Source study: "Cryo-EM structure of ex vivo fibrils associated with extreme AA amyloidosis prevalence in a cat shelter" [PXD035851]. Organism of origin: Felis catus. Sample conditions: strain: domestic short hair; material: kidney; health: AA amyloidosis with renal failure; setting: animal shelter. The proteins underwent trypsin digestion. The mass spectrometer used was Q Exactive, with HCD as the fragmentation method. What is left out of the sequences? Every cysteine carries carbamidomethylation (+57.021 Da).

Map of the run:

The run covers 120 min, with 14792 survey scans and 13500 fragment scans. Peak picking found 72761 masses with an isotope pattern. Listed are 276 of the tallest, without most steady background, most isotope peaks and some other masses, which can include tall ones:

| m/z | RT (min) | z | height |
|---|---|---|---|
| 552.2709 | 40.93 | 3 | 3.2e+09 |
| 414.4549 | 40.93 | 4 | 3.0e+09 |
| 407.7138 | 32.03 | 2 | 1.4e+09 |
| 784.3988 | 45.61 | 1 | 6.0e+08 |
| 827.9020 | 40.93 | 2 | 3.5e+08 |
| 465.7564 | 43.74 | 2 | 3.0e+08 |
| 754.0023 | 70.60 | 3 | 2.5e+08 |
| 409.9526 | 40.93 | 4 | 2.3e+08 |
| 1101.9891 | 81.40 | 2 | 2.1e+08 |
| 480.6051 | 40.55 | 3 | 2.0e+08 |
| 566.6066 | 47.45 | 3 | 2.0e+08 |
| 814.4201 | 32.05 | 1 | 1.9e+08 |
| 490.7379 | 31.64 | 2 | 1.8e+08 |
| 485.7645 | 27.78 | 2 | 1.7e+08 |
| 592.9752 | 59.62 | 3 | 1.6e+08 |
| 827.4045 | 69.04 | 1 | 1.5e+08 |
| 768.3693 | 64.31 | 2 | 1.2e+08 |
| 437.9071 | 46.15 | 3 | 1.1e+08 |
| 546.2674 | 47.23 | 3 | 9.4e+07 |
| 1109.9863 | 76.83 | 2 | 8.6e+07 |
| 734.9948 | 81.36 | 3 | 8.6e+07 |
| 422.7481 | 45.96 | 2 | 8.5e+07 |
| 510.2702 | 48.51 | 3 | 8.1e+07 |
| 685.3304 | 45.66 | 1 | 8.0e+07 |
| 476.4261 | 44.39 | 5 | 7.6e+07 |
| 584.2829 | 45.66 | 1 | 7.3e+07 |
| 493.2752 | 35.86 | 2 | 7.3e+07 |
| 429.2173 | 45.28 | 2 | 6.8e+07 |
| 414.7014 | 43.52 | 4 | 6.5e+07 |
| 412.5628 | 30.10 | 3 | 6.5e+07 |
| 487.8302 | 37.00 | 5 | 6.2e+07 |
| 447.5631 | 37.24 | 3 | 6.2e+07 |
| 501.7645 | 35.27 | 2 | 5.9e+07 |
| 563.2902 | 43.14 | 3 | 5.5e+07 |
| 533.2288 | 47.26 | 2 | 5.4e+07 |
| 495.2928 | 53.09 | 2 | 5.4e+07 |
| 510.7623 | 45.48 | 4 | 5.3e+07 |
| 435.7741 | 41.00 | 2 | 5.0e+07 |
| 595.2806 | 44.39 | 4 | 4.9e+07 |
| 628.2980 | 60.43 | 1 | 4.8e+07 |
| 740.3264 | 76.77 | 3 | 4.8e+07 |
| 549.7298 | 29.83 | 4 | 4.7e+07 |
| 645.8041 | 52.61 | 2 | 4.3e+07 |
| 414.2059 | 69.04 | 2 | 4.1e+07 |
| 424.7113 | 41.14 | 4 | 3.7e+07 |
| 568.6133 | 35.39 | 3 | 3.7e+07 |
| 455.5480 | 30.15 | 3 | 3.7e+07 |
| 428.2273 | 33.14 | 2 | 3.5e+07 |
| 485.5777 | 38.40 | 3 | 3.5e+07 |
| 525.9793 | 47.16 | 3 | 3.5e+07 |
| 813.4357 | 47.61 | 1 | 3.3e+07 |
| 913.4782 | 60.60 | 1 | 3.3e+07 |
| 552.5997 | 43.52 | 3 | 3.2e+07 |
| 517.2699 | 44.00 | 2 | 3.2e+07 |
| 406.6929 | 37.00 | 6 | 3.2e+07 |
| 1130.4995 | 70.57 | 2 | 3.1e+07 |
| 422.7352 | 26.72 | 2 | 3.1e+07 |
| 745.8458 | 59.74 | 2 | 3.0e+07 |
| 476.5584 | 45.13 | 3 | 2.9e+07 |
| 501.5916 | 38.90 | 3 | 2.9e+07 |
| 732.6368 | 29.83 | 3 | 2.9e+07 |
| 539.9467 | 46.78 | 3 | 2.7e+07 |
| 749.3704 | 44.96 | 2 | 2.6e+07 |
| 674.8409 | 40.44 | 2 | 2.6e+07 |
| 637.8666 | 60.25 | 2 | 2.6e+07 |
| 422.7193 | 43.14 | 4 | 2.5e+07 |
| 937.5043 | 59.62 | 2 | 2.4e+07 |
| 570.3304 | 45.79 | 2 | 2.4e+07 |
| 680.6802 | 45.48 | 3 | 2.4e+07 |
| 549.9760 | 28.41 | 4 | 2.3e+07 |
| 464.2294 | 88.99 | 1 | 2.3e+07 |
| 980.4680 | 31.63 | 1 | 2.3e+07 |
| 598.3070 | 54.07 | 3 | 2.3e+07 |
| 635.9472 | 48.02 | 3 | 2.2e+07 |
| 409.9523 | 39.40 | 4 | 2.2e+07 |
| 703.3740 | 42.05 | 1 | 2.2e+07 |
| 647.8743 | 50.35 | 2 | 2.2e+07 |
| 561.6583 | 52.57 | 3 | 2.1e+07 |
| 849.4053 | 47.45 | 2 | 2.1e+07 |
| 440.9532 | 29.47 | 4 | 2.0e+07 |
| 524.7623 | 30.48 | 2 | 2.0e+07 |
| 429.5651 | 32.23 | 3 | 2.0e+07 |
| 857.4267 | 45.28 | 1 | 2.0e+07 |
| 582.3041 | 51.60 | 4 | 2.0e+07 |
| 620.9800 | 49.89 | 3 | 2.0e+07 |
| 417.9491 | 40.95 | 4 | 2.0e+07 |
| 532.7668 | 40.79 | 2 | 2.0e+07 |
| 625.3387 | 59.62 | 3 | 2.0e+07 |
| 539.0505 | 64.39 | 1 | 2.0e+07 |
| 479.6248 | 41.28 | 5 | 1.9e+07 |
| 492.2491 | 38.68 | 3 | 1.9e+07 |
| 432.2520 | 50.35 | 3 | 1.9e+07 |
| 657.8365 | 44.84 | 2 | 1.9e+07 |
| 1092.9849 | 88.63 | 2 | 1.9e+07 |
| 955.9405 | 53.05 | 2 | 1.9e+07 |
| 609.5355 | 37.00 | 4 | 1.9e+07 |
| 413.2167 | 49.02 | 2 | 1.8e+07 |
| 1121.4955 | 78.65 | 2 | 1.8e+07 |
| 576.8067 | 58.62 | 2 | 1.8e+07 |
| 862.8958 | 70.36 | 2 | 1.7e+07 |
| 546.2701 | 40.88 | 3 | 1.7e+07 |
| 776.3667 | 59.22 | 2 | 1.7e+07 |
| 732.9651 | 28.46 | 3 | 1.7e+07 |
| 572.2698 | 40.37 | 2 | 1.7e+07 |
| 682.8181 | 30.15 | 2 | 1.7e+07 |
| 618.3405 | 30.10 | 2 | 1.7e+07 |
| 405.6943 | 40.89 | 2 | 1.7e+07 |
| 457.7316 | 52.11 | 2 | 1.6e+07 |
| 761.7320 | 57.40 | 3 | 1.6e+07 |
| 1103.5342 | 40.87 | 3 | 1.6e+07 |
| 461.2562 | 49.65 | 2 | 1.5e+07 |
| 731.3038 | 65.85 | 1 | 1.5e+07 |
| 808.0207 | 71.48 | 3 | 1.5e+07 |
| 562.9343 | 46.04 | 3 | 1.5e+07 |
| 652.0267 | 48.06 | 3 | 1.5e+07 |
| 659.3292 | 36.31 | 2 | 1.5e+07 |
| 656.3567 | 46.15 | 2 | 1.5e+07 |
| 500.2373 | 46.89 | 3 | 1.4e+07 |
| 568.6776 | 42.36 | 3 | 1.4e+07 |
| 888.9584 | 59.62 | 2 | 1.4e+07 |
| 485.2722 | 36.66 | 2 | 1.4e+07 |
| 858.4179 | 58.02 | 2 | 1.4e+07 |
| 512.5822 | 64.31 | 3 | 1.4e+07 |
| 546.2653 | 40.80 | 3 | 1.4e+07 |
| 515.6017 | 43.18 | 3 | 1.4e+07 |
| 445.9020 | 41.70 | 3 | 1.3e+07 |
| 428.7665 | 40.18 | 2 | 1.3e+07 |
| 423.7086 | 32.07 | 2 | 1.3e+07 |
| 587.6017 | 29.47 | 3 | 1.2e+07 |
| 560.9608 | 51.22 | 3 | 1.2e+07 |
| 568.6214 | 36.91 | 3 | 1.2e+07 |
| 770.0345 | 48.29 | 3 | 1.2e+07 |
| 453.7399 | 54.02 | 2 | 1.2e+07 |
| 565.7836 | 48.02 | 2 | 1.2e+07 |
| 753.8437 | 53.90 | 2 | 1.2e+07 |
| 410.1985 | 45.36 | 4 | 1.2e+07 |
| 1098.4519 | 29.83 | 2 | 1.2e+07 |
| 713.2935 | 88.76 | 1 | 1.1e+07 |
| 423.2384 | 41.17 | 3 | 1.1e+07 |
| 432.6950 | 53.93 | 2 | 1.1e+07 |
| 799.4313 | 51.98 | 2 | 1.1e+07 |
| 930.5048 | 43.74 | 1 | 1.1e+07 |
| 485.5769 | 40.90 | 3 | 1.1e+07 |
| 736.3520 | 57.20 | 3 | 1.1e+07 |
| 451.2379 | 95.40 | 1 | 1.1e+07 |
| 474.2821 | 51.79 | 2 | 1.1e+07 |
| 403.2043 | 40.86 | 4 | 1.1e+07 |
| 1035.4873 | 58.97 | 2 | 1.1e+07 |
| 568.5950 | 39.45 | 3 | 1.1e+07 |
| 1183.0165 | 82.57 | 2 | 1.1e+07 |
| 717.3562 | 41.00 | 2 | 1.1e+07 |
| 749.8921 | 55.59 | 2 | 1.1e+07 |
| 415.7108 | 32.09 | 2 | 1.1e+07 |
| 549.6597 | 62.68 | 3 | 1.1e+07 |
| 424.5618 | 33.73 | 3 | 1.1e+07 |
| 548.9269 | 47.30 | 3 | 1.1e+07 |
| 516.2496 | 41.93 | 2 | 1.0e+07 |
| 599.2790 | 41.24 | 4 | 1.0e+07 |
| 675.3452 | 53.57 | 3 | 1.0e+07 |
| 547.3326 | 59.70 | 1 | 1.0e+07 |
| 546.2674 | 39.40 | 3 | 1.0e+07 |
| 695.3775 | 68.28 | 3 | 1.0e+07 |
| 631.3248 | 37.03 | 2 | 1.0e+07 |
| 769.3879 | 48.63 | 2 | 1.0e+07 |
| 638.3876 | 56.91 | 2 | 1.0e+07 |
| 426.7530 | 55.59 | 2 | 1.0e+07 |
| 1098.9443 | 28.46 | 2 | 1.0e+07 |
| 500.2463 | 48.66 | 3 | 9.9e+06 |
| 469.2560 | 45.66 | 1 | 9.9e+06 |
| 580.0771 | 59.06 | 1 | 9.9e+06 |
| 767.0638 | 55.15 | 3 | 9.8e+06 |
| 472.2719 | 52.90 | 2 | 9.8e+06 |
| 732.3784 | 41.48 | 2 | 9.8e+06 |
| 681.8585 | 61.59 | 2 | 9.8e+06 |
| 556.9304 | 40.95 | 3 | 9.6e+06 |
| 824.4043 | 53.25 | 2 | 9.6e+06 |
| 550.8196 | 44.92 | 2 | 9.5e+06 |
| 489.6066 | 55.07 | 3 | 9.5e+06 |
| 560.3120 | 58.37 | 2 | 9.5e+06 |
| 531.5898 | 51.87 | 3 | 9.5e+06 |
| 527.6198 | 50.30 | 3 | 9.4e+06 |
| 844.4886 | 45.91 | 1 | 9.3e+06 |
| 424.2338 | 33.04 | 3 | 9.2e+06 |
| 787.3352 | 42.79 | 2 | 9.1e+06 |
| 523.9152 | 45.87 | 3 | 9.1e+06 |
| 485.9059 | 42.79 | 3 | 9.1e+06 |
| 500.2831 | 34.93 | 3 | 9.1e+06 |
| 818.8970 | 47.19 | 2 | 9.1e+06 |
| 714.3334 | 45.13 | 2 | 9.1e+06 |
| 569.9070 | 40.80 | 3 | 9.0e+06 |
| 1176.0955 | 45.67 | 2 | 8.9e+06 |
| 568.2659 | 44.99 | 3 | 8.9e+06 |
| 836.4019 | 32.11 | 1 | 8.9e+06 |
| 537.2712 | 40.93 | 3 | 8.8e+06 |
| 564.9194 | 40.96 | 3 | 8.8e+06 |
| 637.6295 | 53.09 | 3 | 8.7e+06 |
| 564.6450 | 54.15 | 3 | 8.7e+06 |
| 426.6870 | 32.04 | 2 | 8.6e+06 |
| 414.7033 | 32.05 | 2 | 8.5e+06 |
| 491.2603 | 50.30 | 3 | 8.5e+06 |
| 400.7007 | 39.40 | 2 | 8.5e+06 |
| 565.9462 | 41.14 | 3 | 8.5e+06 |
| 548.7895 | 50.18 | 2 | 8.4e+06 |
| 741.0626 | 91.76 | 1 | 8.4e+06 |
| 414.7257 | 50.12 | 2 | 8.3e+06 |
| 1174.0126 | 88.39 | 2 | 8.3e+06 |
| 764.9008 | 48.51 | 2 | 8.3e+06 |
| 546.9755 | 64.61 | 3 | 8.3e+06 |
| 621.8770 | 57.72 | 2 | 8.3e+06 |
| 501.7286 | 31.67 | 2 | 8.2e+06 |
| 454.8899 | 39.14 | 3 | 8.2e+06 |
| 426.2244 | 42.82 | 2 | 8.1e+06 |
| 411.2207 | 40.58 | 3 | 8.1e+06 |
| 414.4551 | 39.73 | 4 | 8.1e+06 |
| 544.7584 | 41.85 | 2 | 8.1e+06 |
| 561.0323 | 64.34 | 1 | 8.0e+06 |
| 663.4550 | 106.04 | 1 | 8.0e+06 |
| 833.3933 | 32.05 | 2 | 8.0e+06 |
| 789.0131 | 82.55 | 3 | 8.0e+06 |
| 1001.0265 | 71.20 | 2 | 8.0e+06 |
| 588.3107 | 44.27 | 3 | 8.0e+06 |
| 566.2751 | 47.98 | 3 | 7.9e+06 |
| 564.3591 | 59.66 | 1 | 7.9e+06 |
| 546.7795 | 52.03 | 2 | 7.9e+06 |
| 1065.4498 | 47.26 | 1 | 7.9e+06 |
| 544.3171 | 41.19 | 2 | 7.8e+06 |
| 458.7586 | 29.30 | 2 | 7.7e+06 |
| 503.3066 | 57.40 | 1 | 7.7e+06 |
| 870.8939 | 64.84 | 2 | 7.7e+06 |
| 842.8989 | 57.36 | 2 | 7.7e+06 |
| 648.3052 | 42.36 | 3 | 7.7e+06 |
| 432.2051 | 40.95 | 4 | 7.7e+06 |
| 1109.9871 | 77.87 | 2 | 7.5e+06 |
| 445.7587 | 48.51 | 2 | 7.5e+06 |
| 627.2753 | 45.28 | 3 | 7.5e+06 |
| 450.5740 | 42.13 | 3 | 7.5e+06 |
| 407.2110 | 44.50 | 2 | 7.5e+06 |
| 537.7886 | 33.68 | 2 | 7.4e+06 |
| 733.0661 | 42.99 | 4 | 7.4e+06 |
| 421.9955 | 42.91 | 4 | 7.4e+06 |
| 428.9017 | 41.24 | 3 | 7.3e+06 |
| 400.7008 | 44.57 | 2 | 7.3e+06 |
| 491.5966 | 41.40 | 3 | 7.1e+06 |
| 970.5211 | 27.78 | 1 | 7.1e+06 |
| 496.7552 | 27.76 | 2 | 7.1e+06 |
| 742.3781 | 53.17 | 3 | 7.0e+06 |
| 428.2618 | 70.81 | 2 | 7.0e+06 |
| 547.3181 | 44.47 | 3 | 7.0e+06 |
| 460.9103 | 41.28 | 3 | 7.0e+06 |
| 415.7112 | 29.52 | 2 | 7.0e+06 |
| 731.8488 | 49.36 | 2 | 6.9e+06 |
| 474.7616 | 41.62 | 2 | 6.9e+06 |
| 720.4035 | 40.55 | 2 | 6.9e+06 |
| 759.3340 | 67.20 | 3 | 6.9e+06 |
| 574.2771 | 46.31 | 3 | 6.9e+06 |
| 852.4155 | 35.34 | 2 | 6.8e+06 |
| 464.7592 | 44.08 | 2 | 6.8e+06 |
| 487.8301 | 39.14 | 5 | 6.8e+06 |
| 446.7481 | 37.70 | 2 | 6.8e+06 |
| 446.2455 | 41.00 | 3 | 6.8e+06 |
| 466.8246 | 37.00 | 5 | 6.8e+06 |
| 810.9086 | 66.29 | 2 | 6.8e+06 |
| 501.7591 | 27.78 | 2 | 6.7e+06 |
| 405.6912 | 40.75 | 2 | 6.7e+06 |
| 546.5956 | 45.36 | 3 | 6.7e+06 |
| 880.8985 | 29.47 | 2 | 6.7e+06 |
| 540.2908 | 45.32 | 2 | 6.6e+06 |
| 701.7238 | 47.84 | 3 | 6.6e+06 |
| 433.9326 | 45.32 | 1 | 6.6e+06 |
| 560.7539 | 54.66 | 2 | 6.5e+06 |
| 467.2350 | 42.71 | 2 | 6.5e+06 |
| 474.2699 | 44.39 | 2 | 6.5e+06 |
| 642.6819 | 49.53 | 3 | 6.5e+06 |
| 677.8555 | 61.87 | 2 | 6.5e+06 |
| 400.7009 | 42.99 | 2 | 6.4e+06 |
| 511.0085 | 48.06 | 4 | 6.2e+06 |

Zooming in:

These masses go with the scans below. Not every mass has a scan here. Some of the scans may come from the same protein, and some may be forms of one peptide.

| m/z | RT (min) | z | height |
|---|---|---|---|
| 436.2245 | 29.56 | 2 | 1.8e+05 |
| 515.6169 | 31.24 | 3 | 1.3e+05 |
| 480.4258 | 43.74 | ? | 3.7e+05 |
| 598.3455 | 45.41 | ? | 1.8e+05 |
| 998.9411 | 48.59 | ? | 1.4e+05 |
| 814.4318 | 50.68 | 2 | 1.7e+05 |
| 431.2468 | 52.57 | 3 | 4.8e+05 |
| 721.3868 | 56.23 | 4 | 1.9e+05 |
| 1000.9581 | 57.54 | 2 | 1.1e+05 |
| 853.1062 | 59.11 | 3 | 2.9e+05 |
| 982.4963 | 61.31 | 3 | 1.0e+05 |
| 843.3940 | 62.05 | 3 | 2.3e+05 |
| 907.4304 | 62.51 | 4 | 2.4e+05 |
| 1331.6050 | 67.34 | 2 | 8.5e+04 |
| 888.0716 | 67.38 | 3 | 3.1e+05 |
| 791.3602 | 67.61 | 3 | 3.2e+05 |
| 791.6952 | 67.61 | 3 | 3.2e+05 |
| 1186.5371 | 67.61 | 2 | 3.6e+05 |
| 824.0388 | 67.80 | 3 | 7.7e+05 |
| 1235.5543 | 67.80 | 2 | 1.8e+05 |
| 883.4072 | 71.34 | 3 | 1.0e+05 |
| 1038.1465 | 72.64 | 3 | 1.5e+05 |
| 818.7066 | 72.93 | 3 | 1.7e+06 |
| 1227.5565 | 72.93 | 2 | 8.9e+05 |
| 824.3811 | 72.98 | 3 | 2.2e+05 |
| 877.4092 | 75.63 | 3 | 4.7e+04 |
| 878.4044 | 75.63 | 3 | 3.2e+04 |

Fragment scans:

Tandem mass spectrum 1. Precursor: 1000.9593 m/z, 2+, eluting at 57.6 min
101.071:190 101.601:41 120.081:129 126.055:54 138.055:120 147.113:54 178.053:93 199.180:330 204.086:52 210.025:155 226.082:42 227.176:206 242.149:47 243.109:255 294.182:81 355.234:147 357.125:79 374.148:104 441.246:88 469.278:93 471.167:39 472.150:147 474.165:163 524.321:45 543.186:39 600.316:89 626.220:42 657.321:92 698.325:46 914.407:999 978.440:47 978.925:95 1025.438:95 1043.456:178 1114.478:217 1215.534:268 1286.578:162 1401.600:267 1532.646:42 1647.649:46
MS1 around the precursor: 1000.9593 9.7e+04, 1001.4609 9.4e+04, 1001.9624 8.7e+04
Assigned peaks:
y1 +K	147.11
y2 +F	294.18
y3 +F	441.25
y5 +TD	657.32
y7 +PC	914.41
y8 +E	1043.46
y9 +A	1114.48
y10 +T	1215.53
y11 +A	1286.58
y12 +D	1401.60
y13 +M	1532.65
b2 +LI	227.18
b3 +Q	355.23
b4 +N	469.28
b5 +M	600.32
y8-H2O	1025.44
b6-NH3	698.33
a2	199.18
int IQ	242.15
int QN	243.11
int QNM	374.15
int PCTD	474.17
immonium Q	101.07
immonium F	120.08
Best match: LIQNMDATAEPCTDFFK [99%]
Protein: Neprilysin (MME, A0ABI7WS94)

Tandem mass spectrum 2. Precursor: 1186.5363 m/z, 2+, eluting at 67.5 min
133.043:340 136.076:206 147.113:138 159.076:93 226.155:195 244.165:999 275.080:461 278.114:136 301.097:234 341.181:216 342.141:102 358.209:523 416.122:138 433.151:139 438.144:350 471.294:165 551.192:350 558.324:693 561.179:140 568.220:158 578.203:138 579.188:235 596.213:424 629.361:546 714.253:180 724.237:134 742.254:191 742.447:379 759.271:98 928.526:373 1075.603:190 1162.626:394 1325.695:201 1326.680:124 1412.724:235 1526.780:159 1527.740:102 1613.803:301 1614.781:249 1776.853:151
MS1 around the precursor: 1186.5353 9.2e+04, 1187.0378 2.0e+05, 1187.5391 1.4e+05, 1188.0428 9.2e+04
Assigned peaks:
y1 +K	147.11
y2 +P	244.17
y3 +N	358.21
y4 +L	471.29
y5 +S	558.32
y6 +A	629.36
y7 +L	742.45
y8 +W	928.53
y9 +F	1075.60
y10 +S	1162.63
y11 +Y	1325.70
y12 +S	1412.72
y13 +N	1526.78
y14 +S	1613.80
y15 +Y	1776.85
b2 +GT	159.08
b4 +CN	433.15
b5 +Y	596.21
b6 +Y	759.27
y2-H2O	226.16
y3-NH3	341.18
b3-H2O	301.10
b4-NH3	416.12
b5-H2O	578.20
b5-NH3	579.19
b6-NH3	742.25
a5	568.22
int CN	275.08
int NY	278.11
int CNY	438.14
immonium C(cam)	133.04
immonium Y	136.08
Best match: GTCNYYSNSYSFWLASLNPK [99%]
Protein: Collagen IV NC1 domain-containing protein (COL4A3, A0ABI7ZXJ9)

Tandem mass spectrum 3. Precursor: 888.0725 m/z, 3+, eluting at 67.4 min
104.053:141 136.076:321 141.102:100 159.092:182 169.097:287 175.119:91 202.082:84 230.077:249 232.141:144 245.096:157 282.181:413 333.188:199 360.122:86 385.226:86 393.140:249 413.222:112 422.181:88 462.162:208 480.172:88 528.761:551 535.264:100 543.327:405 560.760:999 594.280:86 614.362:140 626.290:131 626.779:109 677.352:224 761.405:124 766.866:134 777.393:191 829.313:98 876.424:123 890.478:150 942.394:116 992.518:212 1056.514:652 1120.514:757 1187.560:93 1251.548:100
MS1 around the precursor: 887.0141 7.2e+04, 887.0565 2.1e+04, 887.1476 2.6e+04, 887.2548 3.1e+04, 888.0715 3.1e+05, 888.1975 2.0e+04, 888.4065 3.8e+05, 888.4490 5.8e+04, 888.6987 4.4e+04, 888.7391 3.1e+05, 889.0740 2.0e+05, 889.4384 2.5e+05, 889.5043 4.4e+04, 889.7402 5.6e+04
Assigned peaks:
y1 +R	175.12
y2 +G	232.14
y3 +T	333.19
y5 +PI	543.33
y6 +A	614.36
y7 +M(+15.99)	761.41
y8 +D	876.42
y10 +PM(+15.99)	1120.51
y10 2+	560.76
y11 +M	1251.55
y14 2+ +PAL	766.87
b2 +ND	230.08
b3 +Y	393.14
b4 +S	480.17
b6 +YW	829.31
b7 +L	942.39
y10-CH4SO	1056.51
y10-CH4SO 2+	528.76
y11-CH4SO	1187.56
b4-H2O	462.16
a2	202.08
int PA-CO	141.10
int PA	169.10
int PM(+15.99)	245.10
int PAL	282.18
int PM(+15.99)D	360.12
int PALM	413.22
immonium M	104.05
immonium Y	136.08
immonium W	159.09
Best match: NDYSYWLSTPALMPM(+15.99)DM(+15.99)APITGR [99%]
Protein: Collagen IV NC1 domain-containing protein (COL4A3, A0ABI7ZXJ9)

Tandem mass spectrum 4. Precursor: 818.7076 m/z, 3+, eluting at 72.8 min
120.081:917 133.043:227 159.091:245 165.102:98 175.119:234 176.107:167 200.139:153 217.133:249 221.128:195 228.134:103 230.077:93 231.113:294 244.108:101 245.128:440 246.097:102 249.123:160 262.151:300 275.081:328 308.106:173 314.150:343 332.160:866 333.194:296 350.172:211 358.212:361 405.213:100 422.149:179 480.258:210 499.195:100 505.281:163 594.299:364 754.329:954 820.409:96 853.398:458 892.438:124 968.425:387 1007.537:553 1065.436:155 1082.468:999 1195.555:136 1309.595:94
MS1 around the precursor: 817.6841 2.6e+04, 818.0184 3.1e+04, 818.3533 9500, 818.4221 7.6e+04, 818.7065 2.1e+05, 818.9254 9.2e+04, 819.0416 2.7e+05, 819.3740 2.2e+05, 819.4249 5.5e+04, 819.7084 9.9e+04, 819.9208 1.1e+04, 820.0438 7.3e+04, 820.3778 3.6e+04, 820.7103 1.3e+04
Assigned peaks:
y1 +R	175.12
y2 +S	262.15
y4 +FA	480.26
y5 +N	594.30
y6 +C	754.33
y7 +V	853.40
y8 +D	968.43
y9 +N	1082.47
y10 +I	1195.56
y11 +N	1309.60
b2 +FT	249.12
b3 +T	350.17
y9-NH3	1065.44
b2-H2O	231.11
b3-H2O	332.16
b7-H2O	820.41
a2	221.13
int NI-CO	200.14
int PF-CO	217.13
int NI	228.13
int ND	230.08
int PF	245.13
int CN	275.08
int FC	308.11
int PFL	358.21
int FCN	422.15
int PFLF	505.28
immonium F	120.08
immonium C(cam)	133.04
Best match: FTTMPFLFCNINDVCNFASR [99%]
Protein: Collagen IV NC1 domain-containing protein (COL4A3, A0ABI7ZXJ9)

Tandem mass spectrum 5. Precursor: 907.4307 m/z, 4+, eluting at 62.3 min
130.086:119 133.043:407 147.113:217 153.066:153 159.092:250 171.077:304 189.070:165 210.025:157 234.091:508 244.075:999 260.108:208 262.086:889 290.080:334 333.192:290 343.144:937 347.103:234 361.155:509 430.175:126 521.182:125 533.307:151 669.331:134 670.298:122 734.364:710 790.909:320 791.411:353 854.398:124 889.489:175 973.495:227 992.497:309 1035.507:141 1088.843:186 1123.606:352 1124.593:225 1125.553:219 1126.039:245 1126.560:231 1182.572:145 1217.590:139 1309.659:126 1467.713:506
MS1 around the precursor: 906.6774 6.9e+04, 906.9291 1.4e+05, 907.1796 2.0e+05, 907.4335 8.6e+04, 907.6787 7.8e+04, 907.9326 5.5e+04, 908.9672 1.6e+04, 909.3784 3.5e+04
Assigned peaks:
y1 +K	147.11
y2 +W	333.19
y4 +SL	533.31
y7 +GWI	889.49
y9 +PH	1123.61
y12 +PSC	1467.71
y12 2+	734.36
y13 2+ +I	790.91
y19 2+	1125.55
y21 2+ +AI	1217.59
y23 2+ +AI	1309.66
b2 +CT	262.09
b3 +V	361.16
b4 +C	521.18
y1-NH3	130.09
b2-H2O	244.08
b3-H2O	343.14
a1	133.04
a2	234.09
int VC	260.11
int CE	290.08
int CEG	347.10
immonium W	159.09
y13 2+ iso1	791.41
Best match: CTVCEGPAMAIAIHSQTTDIPSCPHGWISLWK selected as M+3 [90%]
Protein: Collagen IV NC1 domain-containing protein (COL4A3, A0ABI7ZXJ9)

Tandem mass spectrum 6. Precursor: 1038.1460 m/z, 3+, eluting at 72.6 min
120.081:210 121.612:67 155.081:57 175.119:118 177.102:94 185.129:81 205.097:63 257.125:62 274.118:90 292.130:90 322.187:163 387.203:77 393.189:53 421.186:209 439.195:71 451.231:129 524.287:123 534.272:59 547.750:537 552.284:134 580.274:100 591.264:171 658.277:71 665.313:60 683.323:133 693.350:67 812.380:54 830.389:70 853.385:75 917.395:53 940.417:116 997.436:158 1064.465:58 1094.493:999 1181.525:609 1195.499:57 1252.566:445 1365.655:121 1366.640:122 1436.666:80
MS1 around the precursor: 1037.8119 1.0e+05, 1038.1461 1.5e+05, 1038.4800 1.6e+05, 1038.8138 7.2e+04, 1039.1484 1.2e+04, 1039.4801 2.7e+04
Assigned peaks:
y1 +R	175.12
y2 +F	322.19
y3 +E	451.23
y4 +E	580.27
y5 +L	693.35
y6 +C	853.39
y7 +S	940.42
y8 +G	997.44
y9 +P	1094.49
y9 2+	547.75
y10 +S	1181.53
y10 2+	591.26
y11 +A	1252.57
y12 +L	1365.66
y13 +A	1436.67
b2 +GF	205.10
b3 +S	292.13
b4 +F	439.20
b5 +I	552.28
b6 +M	683.32
b7 +F	830.39
b3-H2O	274.12
b4-H2O	421.19
b5-H2O	534.27
b6-H2O	665.31
b7-H2O	812.38
a2	177.10
a5	524.29
int PG	155.08
int AL	185.13
int AGQ	257.13
immonium F	120.08
Best match: GFSFIMFTSAGSEGAGQALASPGSCLEEFR selected as M+1 [99%]
Protein: Collagen IV NC1 domain-containing protein (COL4A3, A0ABI7ZXJ9)

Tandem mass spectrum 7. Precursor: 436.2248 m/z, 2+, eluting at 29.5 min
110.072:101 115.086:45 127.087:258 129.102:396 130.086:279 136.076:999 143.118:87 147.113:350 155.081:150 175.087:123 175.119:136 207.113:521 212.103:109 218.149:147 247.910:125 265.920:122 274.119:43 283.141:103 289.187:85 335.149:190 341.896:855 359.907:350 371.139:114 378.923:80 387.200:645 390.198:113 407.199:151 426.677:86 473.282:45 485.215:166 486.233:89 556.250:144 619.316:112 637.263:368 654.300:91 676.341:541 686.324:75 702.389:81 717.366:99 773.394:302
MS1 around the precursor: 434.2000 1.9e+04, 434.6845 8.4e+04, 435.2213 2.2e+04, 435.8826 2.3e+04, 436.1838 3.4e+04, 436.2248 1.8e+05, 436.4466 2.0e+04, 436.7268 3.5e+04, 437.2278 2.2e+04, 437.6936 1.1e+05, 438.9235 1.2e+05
Assigned peaks: no ion series assigned
Best match: no reliable match

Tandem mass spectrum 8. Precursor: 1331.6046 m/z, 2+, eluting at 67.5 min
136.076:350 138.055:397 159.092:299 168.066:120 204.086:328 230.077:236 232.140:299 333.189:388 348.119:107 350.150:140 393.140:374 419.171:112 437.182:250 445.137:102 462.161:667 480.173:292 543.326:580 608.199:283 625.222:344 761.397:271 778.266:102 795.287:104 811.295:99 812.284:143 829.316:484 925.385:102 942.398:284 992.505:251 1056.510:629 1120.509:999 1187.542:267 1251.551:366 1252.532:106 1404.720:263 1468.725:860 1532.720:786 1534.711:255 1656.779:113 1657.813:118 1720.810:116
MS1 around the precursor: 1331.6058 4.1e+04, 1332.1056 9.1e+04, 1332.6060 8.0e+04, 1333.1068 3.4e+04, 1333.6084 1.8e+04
The same neutral mass as scan 3, at another charge and at about the same time. Shared peaks include scan 3's b6, b7, y2, y3, y5, y7, y10 and y11.
Assigned peaks:
y2 +GR	232.14
y3 +T	333.19
y5 +PI	543.33
y7 +M(+15.99)A	761.40
y10 +PM(+15.99)D	1120.51
y11 +M	1251.55
y14 +PAL	1532.72
y16 +ST	1720.81
b2 +ND	230.08
b3 +Y	393.14
b4 +S	480.17
b6 +YW	829.32
b7 +L	942.40
y10-CH4SO	1056.51
y14-CH4SO	1468.73
b4-H2O	462.16
b5-H2O	625.22
b6-H2O	811.30
b6-NH3	812.28
b7-NH3	925.39
int YW	350.15
int SYW-H2O	419.17
int SYW	437.18
immonium Y	136.08
immonium W	159.09
Best match: NDYSYWLSTPALMPM(+15.99)DM(+15.99)APITGR [98%]
Protein: Collagen IV NC1 domain-containing protein (COL4A3, A0ABI7ZXJ9)

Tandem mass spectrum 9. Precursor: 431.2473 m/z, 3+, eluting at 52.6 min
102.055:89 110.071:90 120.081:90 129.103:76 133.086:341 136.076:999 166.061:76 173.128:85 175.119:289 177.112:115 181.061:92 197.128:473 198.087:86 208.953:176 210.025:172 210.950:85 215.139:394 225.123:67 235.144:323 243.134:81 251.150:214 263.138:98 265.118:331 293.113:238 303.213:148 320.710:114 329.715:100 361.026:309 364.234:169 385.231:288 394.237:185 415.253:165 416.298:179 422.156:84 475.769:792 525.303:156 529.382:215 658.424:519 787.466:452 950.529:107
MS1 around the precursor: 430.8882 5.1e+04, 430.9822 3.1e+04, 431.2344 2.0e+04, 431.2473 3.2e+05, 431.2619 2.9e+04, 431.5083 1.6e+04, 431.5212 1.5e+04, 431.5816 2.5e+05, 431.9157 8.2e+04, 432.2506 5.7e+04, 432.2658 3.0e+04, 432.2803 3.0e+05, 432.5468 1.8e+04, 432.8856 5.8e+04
Assigned peaks:
y1 +R	175.12
y6	787.47
y6 2+	394.24
y7 +Y	950.53
y7 2+	475.77
y8 2+ +V	525.30
immonium Y	136.08
Best match: KNVYWKQIGR [50%]
Protein: Fibroblast growth factor binding protein 1 (FGFBP1, A0ABI7YHS5), if the peptide is right

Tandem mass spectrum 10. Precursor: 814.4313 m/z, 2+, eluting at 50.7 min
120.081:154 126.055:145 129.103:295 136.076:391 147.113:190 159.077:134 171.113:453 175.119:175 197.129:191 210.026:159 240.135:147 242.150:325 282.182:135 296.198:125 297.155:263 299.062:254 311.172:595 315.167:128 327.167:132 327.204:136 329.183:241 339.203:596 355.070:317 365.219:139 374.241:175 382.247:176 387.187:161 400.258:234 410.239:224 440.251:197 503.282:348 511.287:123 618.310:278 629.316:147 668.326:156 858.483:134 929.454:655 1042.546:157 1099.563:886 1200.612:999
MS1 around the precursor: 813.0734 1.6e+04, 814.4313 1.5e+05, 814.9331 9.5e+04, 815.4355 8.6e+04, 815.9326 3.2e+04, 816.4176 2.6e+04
Assigned peaks:
y1 +K	147.11
y3 +NI	374.24
y4 +E	503.28
y5 +D	618.31
y8 +DPV	929.45
y9 +I	1042.55
y10 +G	1099.56
y11 +T	1200.61
b2 +LG	171.11
b3 +A	242.15
b4 +S	329.18
y1-H2O	129.10
b4-H2O	311.17
b5-H2O	410.24
b6-H2O	511.29
int AS	159.08
int PV	197.13
int GASV	315.17
int TGID	387.19
int PVDENI	668.33
Best match: LGASVTGIDPVDENIK [99%]
Protein: Ubiquinone biosynthesis O-methyltransferase, mitochondrial (COQ3, A0ABI7WVA4)

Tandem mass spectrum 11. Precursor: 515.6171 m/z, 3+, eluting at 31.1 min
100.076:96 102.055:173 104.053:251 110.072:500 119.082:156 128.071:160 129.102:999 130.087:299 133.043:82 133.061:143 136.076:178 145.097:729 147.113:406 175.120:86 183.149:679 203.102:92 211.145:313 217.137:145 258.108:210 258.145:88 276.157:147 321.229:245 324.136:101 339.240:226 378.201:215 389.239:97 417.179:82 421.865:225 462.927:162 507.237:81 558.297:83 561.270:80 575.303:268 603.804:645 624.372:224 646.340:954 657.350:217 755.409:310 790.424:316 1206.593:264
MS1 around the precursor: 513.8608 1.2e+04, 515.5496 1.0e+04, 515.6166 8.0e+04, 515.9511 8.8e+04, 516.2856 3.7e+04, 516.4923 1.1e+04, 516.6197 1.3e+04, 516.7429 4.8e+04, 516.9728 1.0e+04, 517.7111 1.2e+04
Assigned peaks:
y1 +K	147.11
y2 +E	276.16
y3 +L	389.24
y5 +GE	575.30
y6 +A	646.34
y11	1206.59
y11 2+	603.80
b3 +KPI	339.24
b6 +PST	624.37
y1-H2O	129.10
y1-NH3	130.09
y2-H2O	258.15
b3-H2O	321.23
int AGE	258.11
int PSTM(+15.99)K	561.27
immonium E	102.06
immonium M	104.05
Best match: KPIPSTM(+15.99)KAGELEK [99%]
Protein: Collagen IV NC1 domain-containing protein (COL4A3, A0ABI7ZXJ9)

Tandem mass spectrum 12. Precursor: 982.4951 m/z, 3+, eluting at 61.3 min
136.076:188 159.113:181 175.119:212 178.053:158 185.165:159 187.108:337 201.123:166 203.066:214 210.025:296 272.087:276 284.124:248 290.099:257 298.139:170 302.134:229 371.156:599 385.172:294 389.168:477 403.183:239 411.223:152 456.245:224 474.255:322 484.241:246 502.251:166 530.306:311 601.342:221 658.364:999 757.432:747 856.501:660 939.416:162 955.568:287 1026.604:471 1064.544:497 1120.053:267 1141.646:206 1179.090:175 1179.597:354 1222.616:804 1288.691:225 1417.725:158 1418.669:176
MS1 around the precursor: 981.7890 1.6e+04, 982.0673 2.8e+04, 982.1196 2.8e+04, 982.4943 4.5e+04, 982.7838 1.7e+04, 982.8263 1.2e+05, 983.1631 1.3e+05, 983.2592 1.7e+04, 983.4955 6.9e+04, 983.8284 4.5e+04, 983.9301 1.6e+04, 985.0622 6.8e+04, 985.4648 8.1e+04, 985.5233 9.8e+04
Assigned peaks:
y1 +R	175.12
y6	530.31
y7 +A	601.34
y8 +G	658.36
y9 +V	757.43
y10 +V	856.50
y11 +V	955.57
y12 +A	1026.60
y14 +FD	1288.69
y21 2+	1064.54
y23 2+ +TQ	1179.09
y24 2+ +S	1222.62
b2 +VS	187.11
b3 +D	302.13
b4 +S	389.17
b5 +I	502.25
y22-NH3 2+	1120.05
b3-H2O	284.12
b4-H2O	371.16
b5-H2O	484.24
a2	159.11
a5	474.26
int SI	201.12
int SD	203.07
int SDS-H2O	272.09
int SDS	290.10
int SDSI	403.18
int PVVD	411.22
immonium Y	136.08
y23 2+ iso1	1179.60
Best match: VSDSISTQYPVVDHEFDAVVVGAGGAGLR [99%]
Protein: Succinate dehydrogenase [ubiquinone] flavoprotein subunit, mitochondrial (SDHA, A0ABI7VTC6)

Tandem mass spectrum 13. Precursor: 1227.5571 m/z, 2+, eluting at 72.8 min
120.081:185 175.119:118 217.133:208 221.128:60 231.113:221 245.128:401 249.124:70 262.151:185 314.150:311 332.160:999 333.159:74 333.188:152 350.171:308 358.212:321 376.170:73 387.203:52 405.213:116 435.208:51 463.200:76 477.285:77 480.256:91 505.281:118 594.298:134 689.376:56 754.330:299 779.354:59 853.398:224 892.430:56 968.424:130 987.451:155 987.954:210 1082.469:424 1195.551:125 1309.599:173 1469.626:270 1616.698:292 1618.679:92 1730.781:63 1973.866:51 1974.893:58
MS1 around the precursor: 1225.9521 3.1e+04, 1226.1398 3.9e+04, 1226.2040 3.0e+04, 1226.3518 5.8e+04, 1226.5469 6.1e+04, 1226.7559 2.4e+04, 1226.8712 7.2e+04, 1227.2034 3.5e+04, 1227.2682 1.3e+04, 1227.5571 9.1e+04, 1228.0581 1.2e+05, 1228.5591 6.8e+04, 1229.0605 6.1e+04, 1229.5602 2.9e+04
The same neutral mass as scan 4, at another charge and at about the same time. The peaks in common include that scan's y4, y5, y6, y7, y8, y9, y10 and y11.
Assigned peaks:
y1 +R	175.12
y2 +S	262.15
y3 +A	333.19
y4 +F	480.26
y5 +N	594.30
y6 +C	754.33
y7 +V	853.40
y8 +D	968.42
y9 +N	1082.47
y10 +I	1195.55
y11 +N	1309.60
y12 +C	1469.63
y13 +F	1616.70
y16 2+ +PFL	987.45
b2 +FT	249.12
b3 +T	350.17
b2-H2O	231.11
b3-H2O	332.16
b4-H2O	463.20
a2	221.13
int PF-CO	217.13
int PF	245.13
int PFL	358.21
int MPF	376.17
int PFLF	505.28
int PFLFCN	779.35
immonium F	120.08
y16 2+ iso1	987.95
Best match: FTTMPFLFCNINDVCNFASR [99%]
Protein: Collagen IV NC1 domain-containing protein (COL4A3, A0ABI7ZXJ9)

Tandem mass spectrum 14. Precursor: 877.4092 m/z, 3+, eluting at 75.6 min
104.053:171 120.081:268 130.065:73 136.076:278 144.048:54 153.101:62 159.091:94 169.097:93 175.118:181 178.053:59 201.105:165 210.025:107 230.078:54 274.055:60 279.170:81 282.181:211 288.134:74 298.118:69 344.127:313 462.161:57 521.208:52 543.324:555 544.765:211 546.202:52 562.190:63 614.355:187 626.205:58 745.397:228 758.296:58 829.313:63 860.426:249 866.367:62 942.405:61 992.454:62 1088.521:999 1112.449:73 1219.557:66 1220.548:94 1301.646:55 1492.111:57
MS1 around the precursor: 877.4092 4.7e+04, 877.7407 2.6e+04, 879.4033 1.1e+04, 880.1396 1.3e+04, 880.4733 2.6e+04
Compared with scan 8, this peptide measures about 31.99 Da lighter. The peaks in common include scan 8's b2, b6, b7 and y5. Shifted by that mass: that scan's y10 to 1088.52, y11 to 1219.56.
Assigned peaks:
y1 +R	175.12
y5	543.32
y6 +A	614.36
y7 +M	745.40
y8 +D	860.43
y10 +PM	1088.52
y10 2+	544.77
y11 +M	1219.56
b2 +ND	230.08
b6	829.31
b7 +L	942.41
b4-H2O	462.16
b5-NH3	626.21
int PA	169.10
int PAL	282.18
int PMD	344.13
int PMDMA	546.20
immonium M	104.05
immonium Y	136.08
immonium W	159.09
Best match: NDYSYWLSTPALMPMDMAPITGR [90%]
Protein: Collagen IV NC1 domain-containing protein (COL4A3, A0ABI7ZXJ9)

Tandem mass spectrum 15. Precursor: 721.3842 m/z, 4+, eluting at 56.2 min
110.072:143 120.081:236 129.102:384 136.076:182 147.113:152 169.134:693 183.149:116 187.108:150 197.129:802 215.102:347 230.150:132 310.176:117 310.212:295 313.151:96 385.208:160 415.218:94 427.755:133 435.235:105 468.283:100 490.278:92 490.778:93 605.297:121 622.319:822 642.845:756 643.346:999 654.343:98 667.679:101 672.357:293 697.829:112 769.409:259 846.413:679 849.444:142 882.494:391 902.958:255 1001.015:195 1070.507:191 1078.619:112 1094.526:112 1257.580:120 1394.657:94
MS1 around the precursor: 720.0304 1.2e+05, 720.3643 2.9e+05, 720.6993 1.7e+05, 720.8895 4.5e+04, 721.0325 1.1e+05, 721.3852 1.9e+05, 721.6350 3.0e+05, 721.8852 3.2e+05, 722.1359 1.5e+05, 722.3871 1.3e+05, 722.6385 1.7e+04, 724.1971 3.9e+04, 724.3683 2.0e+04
Assigned peaks:
y1 +K	147.11
y2 +Y	310.18
y5 +PTN	622.32
y8 +GGI	849.44
y10 +NM	1094.53
y11 +Y	1257.58
y12 +H	1394.66
y12 2+	697.83
y15 2+ +PTV	846.41
y16 2+ +L	902.96
y18 2+ +PV	1001.02
y18 3+	667.68
b2 +VD	215.10
b4 +VT	415.22
b6 +KE	672.36
b7 +P	769.41
b7 2+	385.21
b8 +I	882.49
b9 2+ +P	490.28
b10 +V	1078.62
y1-H2O	129.10
y5-NH3	605.30
b6-H2O	654.34
a2	187.11
int PV-CO	169.13
int PV	197.13
int TK	230.15
int IPV	310.21
int PTN	313.15
int PTVH	435.24
int KEPI	468.28
immonium H	110.07
immonium Y	136.08
b9 2+ iso1	490.78
Best match: VDVTKEPIPVLPTVHYNMGGIPTNYK [99%]
Protein: Succinate dehydrogenase [ubiquinone] flavoprotein subunit, mitochondrial (SDHA, A0ABI7VTC6)

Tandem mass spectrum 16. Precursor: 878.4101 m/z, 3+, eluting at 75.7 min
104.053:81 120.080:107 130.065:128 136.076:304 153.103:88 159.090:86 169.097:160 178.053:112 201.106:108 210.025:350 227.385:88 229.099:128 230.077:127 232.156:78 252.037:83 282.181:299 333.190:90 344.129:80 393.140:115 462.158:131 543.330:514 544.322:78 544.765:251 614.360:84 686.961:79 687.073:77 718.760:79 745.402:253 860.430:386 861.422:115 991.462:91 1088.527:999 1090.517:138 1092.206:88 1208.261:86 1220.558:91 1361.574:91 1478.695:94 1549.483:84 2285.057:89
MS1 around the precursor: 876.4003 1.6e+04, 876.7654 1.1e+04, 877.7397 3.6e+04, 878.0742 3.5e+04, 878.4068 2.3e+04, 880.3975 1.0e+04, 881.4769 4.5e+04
Assigned peaks:
y3 +TGR	333.19
y5 +PI	543.33
y6 +A	614.36
y7 +M	745.40
y8 +D	860.43
y9 +M	991.46
y10 +P	1088.53
y10 2+	544.77
b2 +ND	230.08
b3 +Y	393.14
b4-H2O	462.16
int PA	169.10
int MP-CO	201.11
int MP	229.10
int PAL	282.18
int PMD	344.13
immonium M	104.05
immonium Y	136.08
immonium W	159.09
Best match: NDYSYWLSTPALMPMDMAPITGR selected as M+3 [90%]
Protein: Collagen IV NC1 domain-containing protein (COL4A3, A0ABI7ZXJ9)

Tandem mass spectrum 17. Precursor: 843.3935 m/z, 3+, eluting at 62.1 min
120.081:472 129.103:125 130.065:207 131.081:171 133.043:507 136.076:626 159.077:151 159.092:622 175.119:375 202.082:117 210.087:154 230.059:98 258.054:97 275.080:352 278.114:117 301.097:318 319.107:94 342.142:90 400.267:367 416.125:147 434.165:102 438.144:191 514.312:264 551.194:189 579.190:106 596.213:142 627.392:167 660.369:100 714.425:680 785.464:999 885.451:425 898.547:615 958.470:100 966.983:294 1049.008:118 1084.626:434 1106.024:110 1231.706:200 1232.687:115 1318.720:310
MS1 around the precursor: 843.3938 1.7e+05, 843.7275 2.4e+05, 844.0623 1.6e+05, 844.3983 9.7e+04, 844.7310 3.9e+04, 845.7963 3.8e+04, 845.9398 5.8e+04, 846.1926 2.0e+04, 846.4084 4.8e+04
Compared with scan 2, the neutral mass is about 156.10 Da heavier. Shared peaks include scan 2's b2 and b5. Moved by the same mass: that scan's y2 to 400.27 (y3 here), y3 to 514.31 (y4 here), y4 to 627.39 (y5 here), y5 to 714.43 (y6 here), y6 to 785.46 (y7 here).
Assigned peaks:
y1 +R	175.12
y3 +PK	400.27
y4 +N	514.31
y5 +L	627.39
y6 +S	714.43
y7 +A	785.46
y8 +L	898.55
y9 +W	1084.63
y10 +F	1231.71
y11 +S	1318.72
y15 2+	885.45
y16 2+ +Y	966.98
b2 +GT	159.08
b3 +C	319.11
b5 +NY	596.21
y16-NH3 2+	958.47
b3-H2O	301.10
b4-NH3	416.13
b5-NH3	579.19
a2	131.08
int SN	202.08
int CN	275.08
int NY	278.11
int CNY	438.14
immonium F	120.08
immonium C(cam)	133.04
immonium Y	136.08
immonium W	159.09
Best match: GTCNYYSNSYSFWLASLNPKR [99%]
Protein: Collagen IV NC1 domain-containing protein (COL4A3, A0ABI7ZXJ9)

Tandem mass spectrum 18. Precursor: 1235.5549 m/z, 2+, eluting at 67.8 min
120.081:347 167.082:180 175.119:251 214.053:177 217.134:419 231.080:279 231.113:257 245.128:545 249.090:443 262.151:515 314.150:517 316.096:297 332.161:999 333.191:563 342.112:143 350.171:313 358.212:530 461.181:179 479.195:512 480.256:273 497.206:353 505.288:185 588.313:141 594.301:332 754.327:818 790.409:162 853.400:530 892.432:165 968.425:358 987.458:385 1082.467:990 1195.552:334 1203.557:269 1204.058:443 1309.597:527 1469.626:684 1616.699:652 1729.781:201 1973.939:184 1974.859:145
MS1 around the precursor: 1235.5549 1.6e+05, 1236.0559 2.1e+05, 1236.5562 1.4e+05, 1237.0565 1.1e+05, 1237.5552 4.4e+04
Relative to scan 4, the neutral mass is about 15.99 Da heavier. Shared peaks include scan 4's y4, y5, y6, y7, y8, y9, y10 and y11.
Assigned peaks:
y1 +R	175.12
y2 +S	262.15
y3 +A	333.19
y4 +F	480.26
y5 +N	594.30
y6 +C	754.33
y7 +V	853.40
y8 +D	968.43
y9 +N	1082.47
y10 +I	1195.55
y11 +N	1309.60
y12 +C	1469.63
y13 +F	1616.70
y14 +L	1729.78
y16 2+ +PF	987.46
b3 +FTT	350.17
b4 +M(+15.99)	497.21
b2-H2O	231.11
b3-H2O	332.16
b4-H2O	479.20
b7-CH4SO	790.41
parent-CH4SO 2+	1203.56
int PF-CO	217.13
int TM(+15.99)-H2O	231.08
int PF	245.13
int TM(+15.99)	249.09
int PFL	358.21
immonium F	120.08
parent-CH4SO 2+ iso1	1204.06
Best match: FTTM(+15.99)PFLFCNINDVCNFASR [99%]
Protein: Collagen IV NC1 domain-containing protein (COL4A3, A0ABI7ZXJ9)

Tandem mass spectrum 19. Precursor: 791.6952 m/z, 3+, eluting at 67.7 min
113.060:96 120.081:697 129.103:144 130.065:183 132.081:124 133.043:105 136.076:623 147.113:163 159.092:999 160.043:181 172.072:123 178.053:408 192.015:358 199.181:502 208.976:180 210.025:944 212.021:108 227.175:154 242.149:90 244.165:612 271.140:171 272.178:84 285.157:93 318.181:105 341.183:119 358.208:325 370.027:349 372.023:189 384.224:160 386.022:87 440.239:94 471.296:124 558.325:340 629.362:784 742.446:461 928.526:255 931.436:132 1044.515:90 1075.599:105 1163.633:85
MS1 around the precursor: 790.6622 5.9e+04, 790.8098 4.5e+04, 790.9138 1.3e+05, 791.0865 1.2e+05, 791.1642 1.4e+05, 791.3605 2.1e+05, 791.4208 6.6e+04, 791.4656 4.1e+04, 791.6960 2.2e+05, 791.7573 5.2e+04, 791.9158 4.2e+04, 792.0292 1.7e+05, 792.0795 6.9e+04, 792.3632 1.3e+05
Assigned peaks:
y1 +K	147.11
y2 +P	244.17
y3 +N	358.21
y4 +L	471.30
y5 +S	558.33
y6 +A	629.36
y7 +L	742.45
y8 +W	928.53
y9 +F	1075.60
y1-H2O	129.10
y3-NH3	341.18
immonium F	120.08
immonium C(cam)	133.04
immonium Y	136.08
immonium W	159.09
Best match: GTCNYYSNSYSFWLASLNPK selected as M+1 [90%]
Protein: Collagen IV NC1 domain-containing protein (COL4A3, A0ABI7ZXJ9)

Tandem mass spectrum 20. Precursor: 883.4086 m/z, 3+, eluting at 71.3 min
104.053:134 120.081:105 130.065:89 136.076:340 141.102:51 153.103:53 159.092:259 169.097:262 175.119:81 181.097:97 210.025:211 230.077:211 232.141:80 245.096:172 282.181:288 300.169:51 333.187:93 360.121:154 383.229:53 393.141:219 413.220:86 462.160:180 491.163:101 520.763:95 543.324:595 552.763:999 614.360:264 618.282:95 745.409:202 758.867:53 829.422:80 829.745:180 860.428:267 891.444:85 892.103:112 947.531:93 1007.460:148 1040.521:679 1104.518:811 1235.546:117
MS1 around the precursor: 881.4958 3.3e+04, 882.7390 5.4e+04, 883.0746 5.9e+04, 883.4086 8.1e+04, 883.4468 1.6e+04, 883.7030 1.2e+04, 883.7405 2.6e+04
Assigned peaks:
y1 +R	175.12
y2 +G	232.14
y3 +T	333.19
y5 +PI	543.32
y6 +A	614.36
y7 +M	745.41
y8 +D	860.43
y9 +M(+15.99)	1007.46
y10 +P	1104.52
y10 2+	552.76
y11 +M	1235.55
y11 2+	618.28
y14 2+ +PAL	758.87
b2 +ND	230.08
b3 +Y	393.14
y10-CH4SO	1040.52
y10-CH4SO 2+	520.76
b4-H2O	462.16
int PA-CO	141.10
int PA	169.10
int PM(+15.99)	245.10
int PAL	282.18
int WL	300.17
int PM(+15.99)D	360.12
int TPAL	383.23
int PALM	413.22
int MPM(+15.99)D	491.16
immonium M	104.05
immonium Y	136.08
immonium W	159.09
Best match: NDYSYWLSTPALMPM(+15.99)DMAPITGR selected as M+2 [95%]
Protein: Collagen IV NC1 domain-containing protein (COL4A3, A0ABI7ZXJ9)

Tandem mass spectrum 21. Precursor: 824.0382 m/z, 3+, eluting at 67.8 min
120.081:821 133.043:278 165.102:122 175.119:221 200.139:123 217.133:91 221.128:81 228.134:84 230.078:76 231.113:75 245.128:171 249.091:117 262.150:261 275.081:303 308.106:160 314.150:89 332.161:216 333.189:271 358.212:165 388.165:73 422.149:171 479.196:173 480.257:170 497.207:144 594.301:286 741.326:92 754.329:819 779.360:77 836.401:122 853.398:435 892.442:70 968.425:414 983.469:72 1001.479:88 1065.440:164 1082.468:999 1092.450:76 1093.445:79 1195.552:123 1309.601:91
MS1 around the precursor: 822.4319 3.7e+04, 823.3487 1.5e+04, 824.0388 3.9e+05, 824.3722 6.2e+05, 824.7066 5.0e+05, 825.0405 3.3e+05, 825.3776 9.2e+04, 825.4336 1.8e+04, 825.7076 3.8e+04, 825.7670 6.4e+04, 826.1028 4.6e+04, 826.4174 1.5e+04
The same neutral mass as scan 18, at another charge and at about the same time. Shared peaks include scan 18's y4, y5, y6, y7, y8, y9, y10 and y11.
Assigned peaks:
y1 +R	175.12
y2 +S	262.15
y3 +A	333.19
y4 +F	480.26
y5 +N	594.30
y6 +C	754.33
y7 +V	853.40
y8 +D	968.43
y9 +N	1082.47
y10 +I	1195.55
y11 +N	1309.60
b4	497.21
b6 +PF	741.33
b8 +LF	1001.48
y9-NH3	1065.44
b2-H2O	231.11
b3-H2O	332.16
b4-H2O	479.20
b7-H2O	836.40
b8-H2O	983.47
a2	221.13
int NI-CO	200.14
int PF-CO	217.13
int NI	228.13
int ND	230.08
int PF	245.13
int TM(+15.99)	249.09
int CN	275.08
int FC	308.11
int PFL	358.21
int CNI	388.17
int FCN	422.15
int PFLFCN	779.36
immonium F	120.08
immonium C(cam)	133.04
Best match: FTTM(+15.99)PFLFCNINDVCNFASR [99%]
Protein: Collagen IV NC1 domain-containing protein (COL4A3, A0ABI7ZXJ9)

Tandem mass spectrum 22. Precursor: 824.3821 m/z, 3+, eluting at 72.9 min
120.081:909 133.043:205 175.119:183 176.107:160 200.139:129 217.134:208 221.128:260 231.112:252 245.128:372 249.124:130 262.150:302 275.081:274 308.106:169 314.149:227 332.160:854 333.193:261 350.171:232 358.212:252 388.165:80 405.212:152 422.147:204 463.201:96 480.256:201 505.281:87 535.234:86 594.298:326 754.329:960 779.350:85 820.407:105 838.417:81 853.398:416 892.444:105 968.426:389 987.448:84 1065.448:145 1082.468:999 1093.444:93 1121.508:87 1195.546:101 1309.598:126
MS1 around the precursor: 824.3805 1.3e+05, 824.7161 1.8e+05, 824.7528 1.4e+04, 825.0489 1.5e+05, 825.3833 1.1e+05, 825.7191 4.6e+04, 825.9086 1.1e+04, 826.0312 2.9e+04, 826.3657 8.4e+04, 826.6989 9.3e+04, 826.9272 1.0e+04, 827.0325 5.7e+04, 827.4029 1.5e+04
Assigned peaks:
y1 +R	175.12
y2 +S	262.15
y4 +FA	480.26
y5 +N	594.30
y6 +C	754.33
y7 +V	853.40
y8 +D	968.43
y9 +N	1082.47
y10 +I	1195.55
y11 +N	1309.60
b2 +FT	249.12
b3 +T	350.17
y2-NH3	245.13
y9-NH3	1065.45
b2-H2O	231.11
b3-H2O	332.16
b4-H2O	463.20
a2	221.13
int CN	275.08
int FC	308.11
int CNI	388.17
int FCN	422.15
int LFCN	535.23
immonium F	120.08
immonium C(cam)	133.04
Best match: FTTMP(+15.99)FLFCNINDVCNFASR selected as M+1 [70%]; alternatively FTTM(+15.99)PFLFCNINDVCNFASR selected as M+1 [20%]
Same sequence; the site is what is uncertain.
Protein: Collagen IV NC1 domain-containing protein (COL4A3, A0ABI7ZXJ9)

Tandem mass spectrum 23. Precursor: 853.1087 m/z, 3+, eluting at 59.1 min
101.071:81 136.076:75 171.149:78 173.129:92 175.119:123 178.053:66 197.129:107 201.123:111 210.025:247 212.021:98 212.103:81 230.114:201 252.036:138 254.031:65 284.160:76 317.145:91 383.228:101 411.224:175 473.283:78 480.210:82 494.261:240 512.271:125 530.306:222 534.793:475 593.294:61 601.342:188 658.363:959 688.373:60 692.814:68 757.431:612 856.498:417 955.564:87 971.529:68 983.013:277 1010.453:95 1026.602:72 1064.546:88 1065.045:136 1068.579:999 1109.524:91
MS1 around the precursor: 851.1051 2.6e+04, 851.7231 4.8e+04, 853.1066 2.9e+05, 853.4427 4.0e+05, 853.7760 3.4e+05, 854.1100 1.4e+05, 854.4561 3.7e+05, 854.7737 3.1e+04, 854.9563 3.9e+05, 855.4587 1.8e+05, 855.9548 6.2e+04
Compared with scan 12, this peptide measures about 388.16 Da lighter. Shared peaks include that scan's y6, y7, y8, y9, y10, y11, y12 and y21 2+.
Assigned peaks:
y1 +R	175.12
y5	473.28
y6 +G	530.31
y7 +A	601.34
y8 +G	658.36
y9 +V	757.43
y10 +V	856.50
y11 +V	955.56
y12 +A	1026.60
y20 2+	983.01
y21 2+ +Y	1064.55
b2 +IS	201.12
b5 +TQY	593.29
b3-H2O	284.16
a2	173.13
int PV	197.13
int TQ-H2O	212.10
int TQ	230.11
int STQ	317.15
int PVVD	411.22
int STQY	480.21
immonium Q	101.07
immonium Y	136.08
y21 2+ iso1	1065.05
Best match: ISTQYPVVDHEFDAVVVGAGGAGLR [99%]
Protein: Succinate dehydrogenase [ubiquinone] flavoprotein subunit, mitochondrial (SDHA, A0ABI7VTC6)

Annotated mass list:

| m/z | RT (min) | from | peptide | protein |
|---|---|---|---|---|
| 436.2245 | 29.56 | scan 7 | not assigned | - |
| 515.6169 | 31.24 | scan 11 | KPIPSTM(+15.99)KAGELEK | COL4A3 |
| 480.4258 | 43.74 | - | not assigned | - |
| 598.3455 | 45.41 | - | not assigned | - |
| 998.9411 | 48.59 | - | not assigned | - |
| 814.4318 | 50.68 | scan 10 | LGASVTGIDPVDENIK | COQ3 |
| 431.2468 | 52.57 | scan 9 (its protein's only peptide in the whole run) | KNVYWKQIGR (uncertain) | FGFBP1, if the peptide is right (rests on one peptide) |
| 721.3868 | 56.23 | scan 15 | VDVTKEPIPVLPTVHYNMGGIPTNYK | SDHA |
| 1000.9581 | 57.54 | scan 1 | LIQNMDATAEPCTDFFK | MME |
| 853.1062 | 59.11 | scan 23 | ISTQYPVVDHEFDAVVVGAGGAGLR | SDHA |
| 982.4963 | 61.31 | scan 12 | VSDSISTQYPVVDHEFDAVVVGAGGAGLR | SDHA |
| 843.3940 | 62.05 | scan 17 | GTCNYYSNSYSFWLASLNPKR | COL4A3 |
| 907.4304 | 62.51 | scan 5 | CTVCEGPAMAIAIHSQTTDIPSCPHGWISLWK selected as M+3 | COL4A3 |
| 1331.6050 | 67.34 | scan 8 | NDYSYWLSTPALMPM(+15.99)DM(+15.99)APITGR | COL4A3 |
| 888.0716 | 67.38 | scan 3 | NDYSYWLSTPALMPM(+15.99)DM(+15.99)APITGR | COL4A3 |
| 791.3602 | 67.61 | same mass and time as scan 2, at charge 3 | GTCNYYSNSYSFWLASLNPK | COL4A3 |
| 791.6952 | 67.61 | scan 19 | GTCNYYSNSYSFWLASLNPK selected as M+1 | COL4A3 |
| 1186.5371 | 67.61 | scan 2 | GTCNYYSNSYSFWLASLNPK | COL4A3 |
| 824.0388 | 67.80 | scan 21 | FTTM(+15.99)PFLFCNINDVCNFASR | COL4A3 |
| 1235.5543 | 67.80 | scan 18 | FTTM(+15.99)PFLFCNINDVCNFASR | COL4A3 |
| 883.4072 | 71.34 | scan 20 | NDYSYWLSTPALMPM(+15.99)DMAPITGR selected as M+2 | COL4A3 |
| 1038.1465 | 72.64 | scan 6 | GFSFIMFTSAGSEGAGQALASPGSCLEEFR selected as M+1 | COL4A3 |
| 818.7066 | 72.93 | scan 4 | FTTMPFLFCNINDVCNFASR | COL4A3 |
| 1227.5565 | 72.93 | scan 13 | FTTMPFLFCNINDVCNFASR | COL4A3 |
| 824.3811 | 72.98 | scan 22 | FTTMP(+15.99)FLFCNINDVCNFASR selected as M+1 (site uncertain) | COL4A3 |
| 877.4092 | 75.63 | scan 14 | NDYSYWLSTPALMPMDMAPITGR | COL4A3 |
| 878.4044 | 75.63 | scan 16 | NDYSYWLSTPALMPMDMAPITGR selected as M+3 | COL4A3 |

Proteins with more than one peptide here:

- Scans 2, 3, 4, 5, 6, 8, 11, 13, 14, 16, 17, 18, 19, 20, 21 and 22: 7 peptides of Collagen IV NC1 domain-containing protein (COL4A3, A0ABI7ZXJ9). These scans cover residues 1497-1539, 1548-1609, 1620-1640 and 1644-1657 of its 1670 residues.
- Scans 12, 15 and 23: 3 peptides of Succinate dehydrogenase [ubiquinone] flavoprotein subunit, mitochondrial (SDHA, A0ABI7VTC6). These scans cover residues 59-87 and 405-430 of its 676 residues.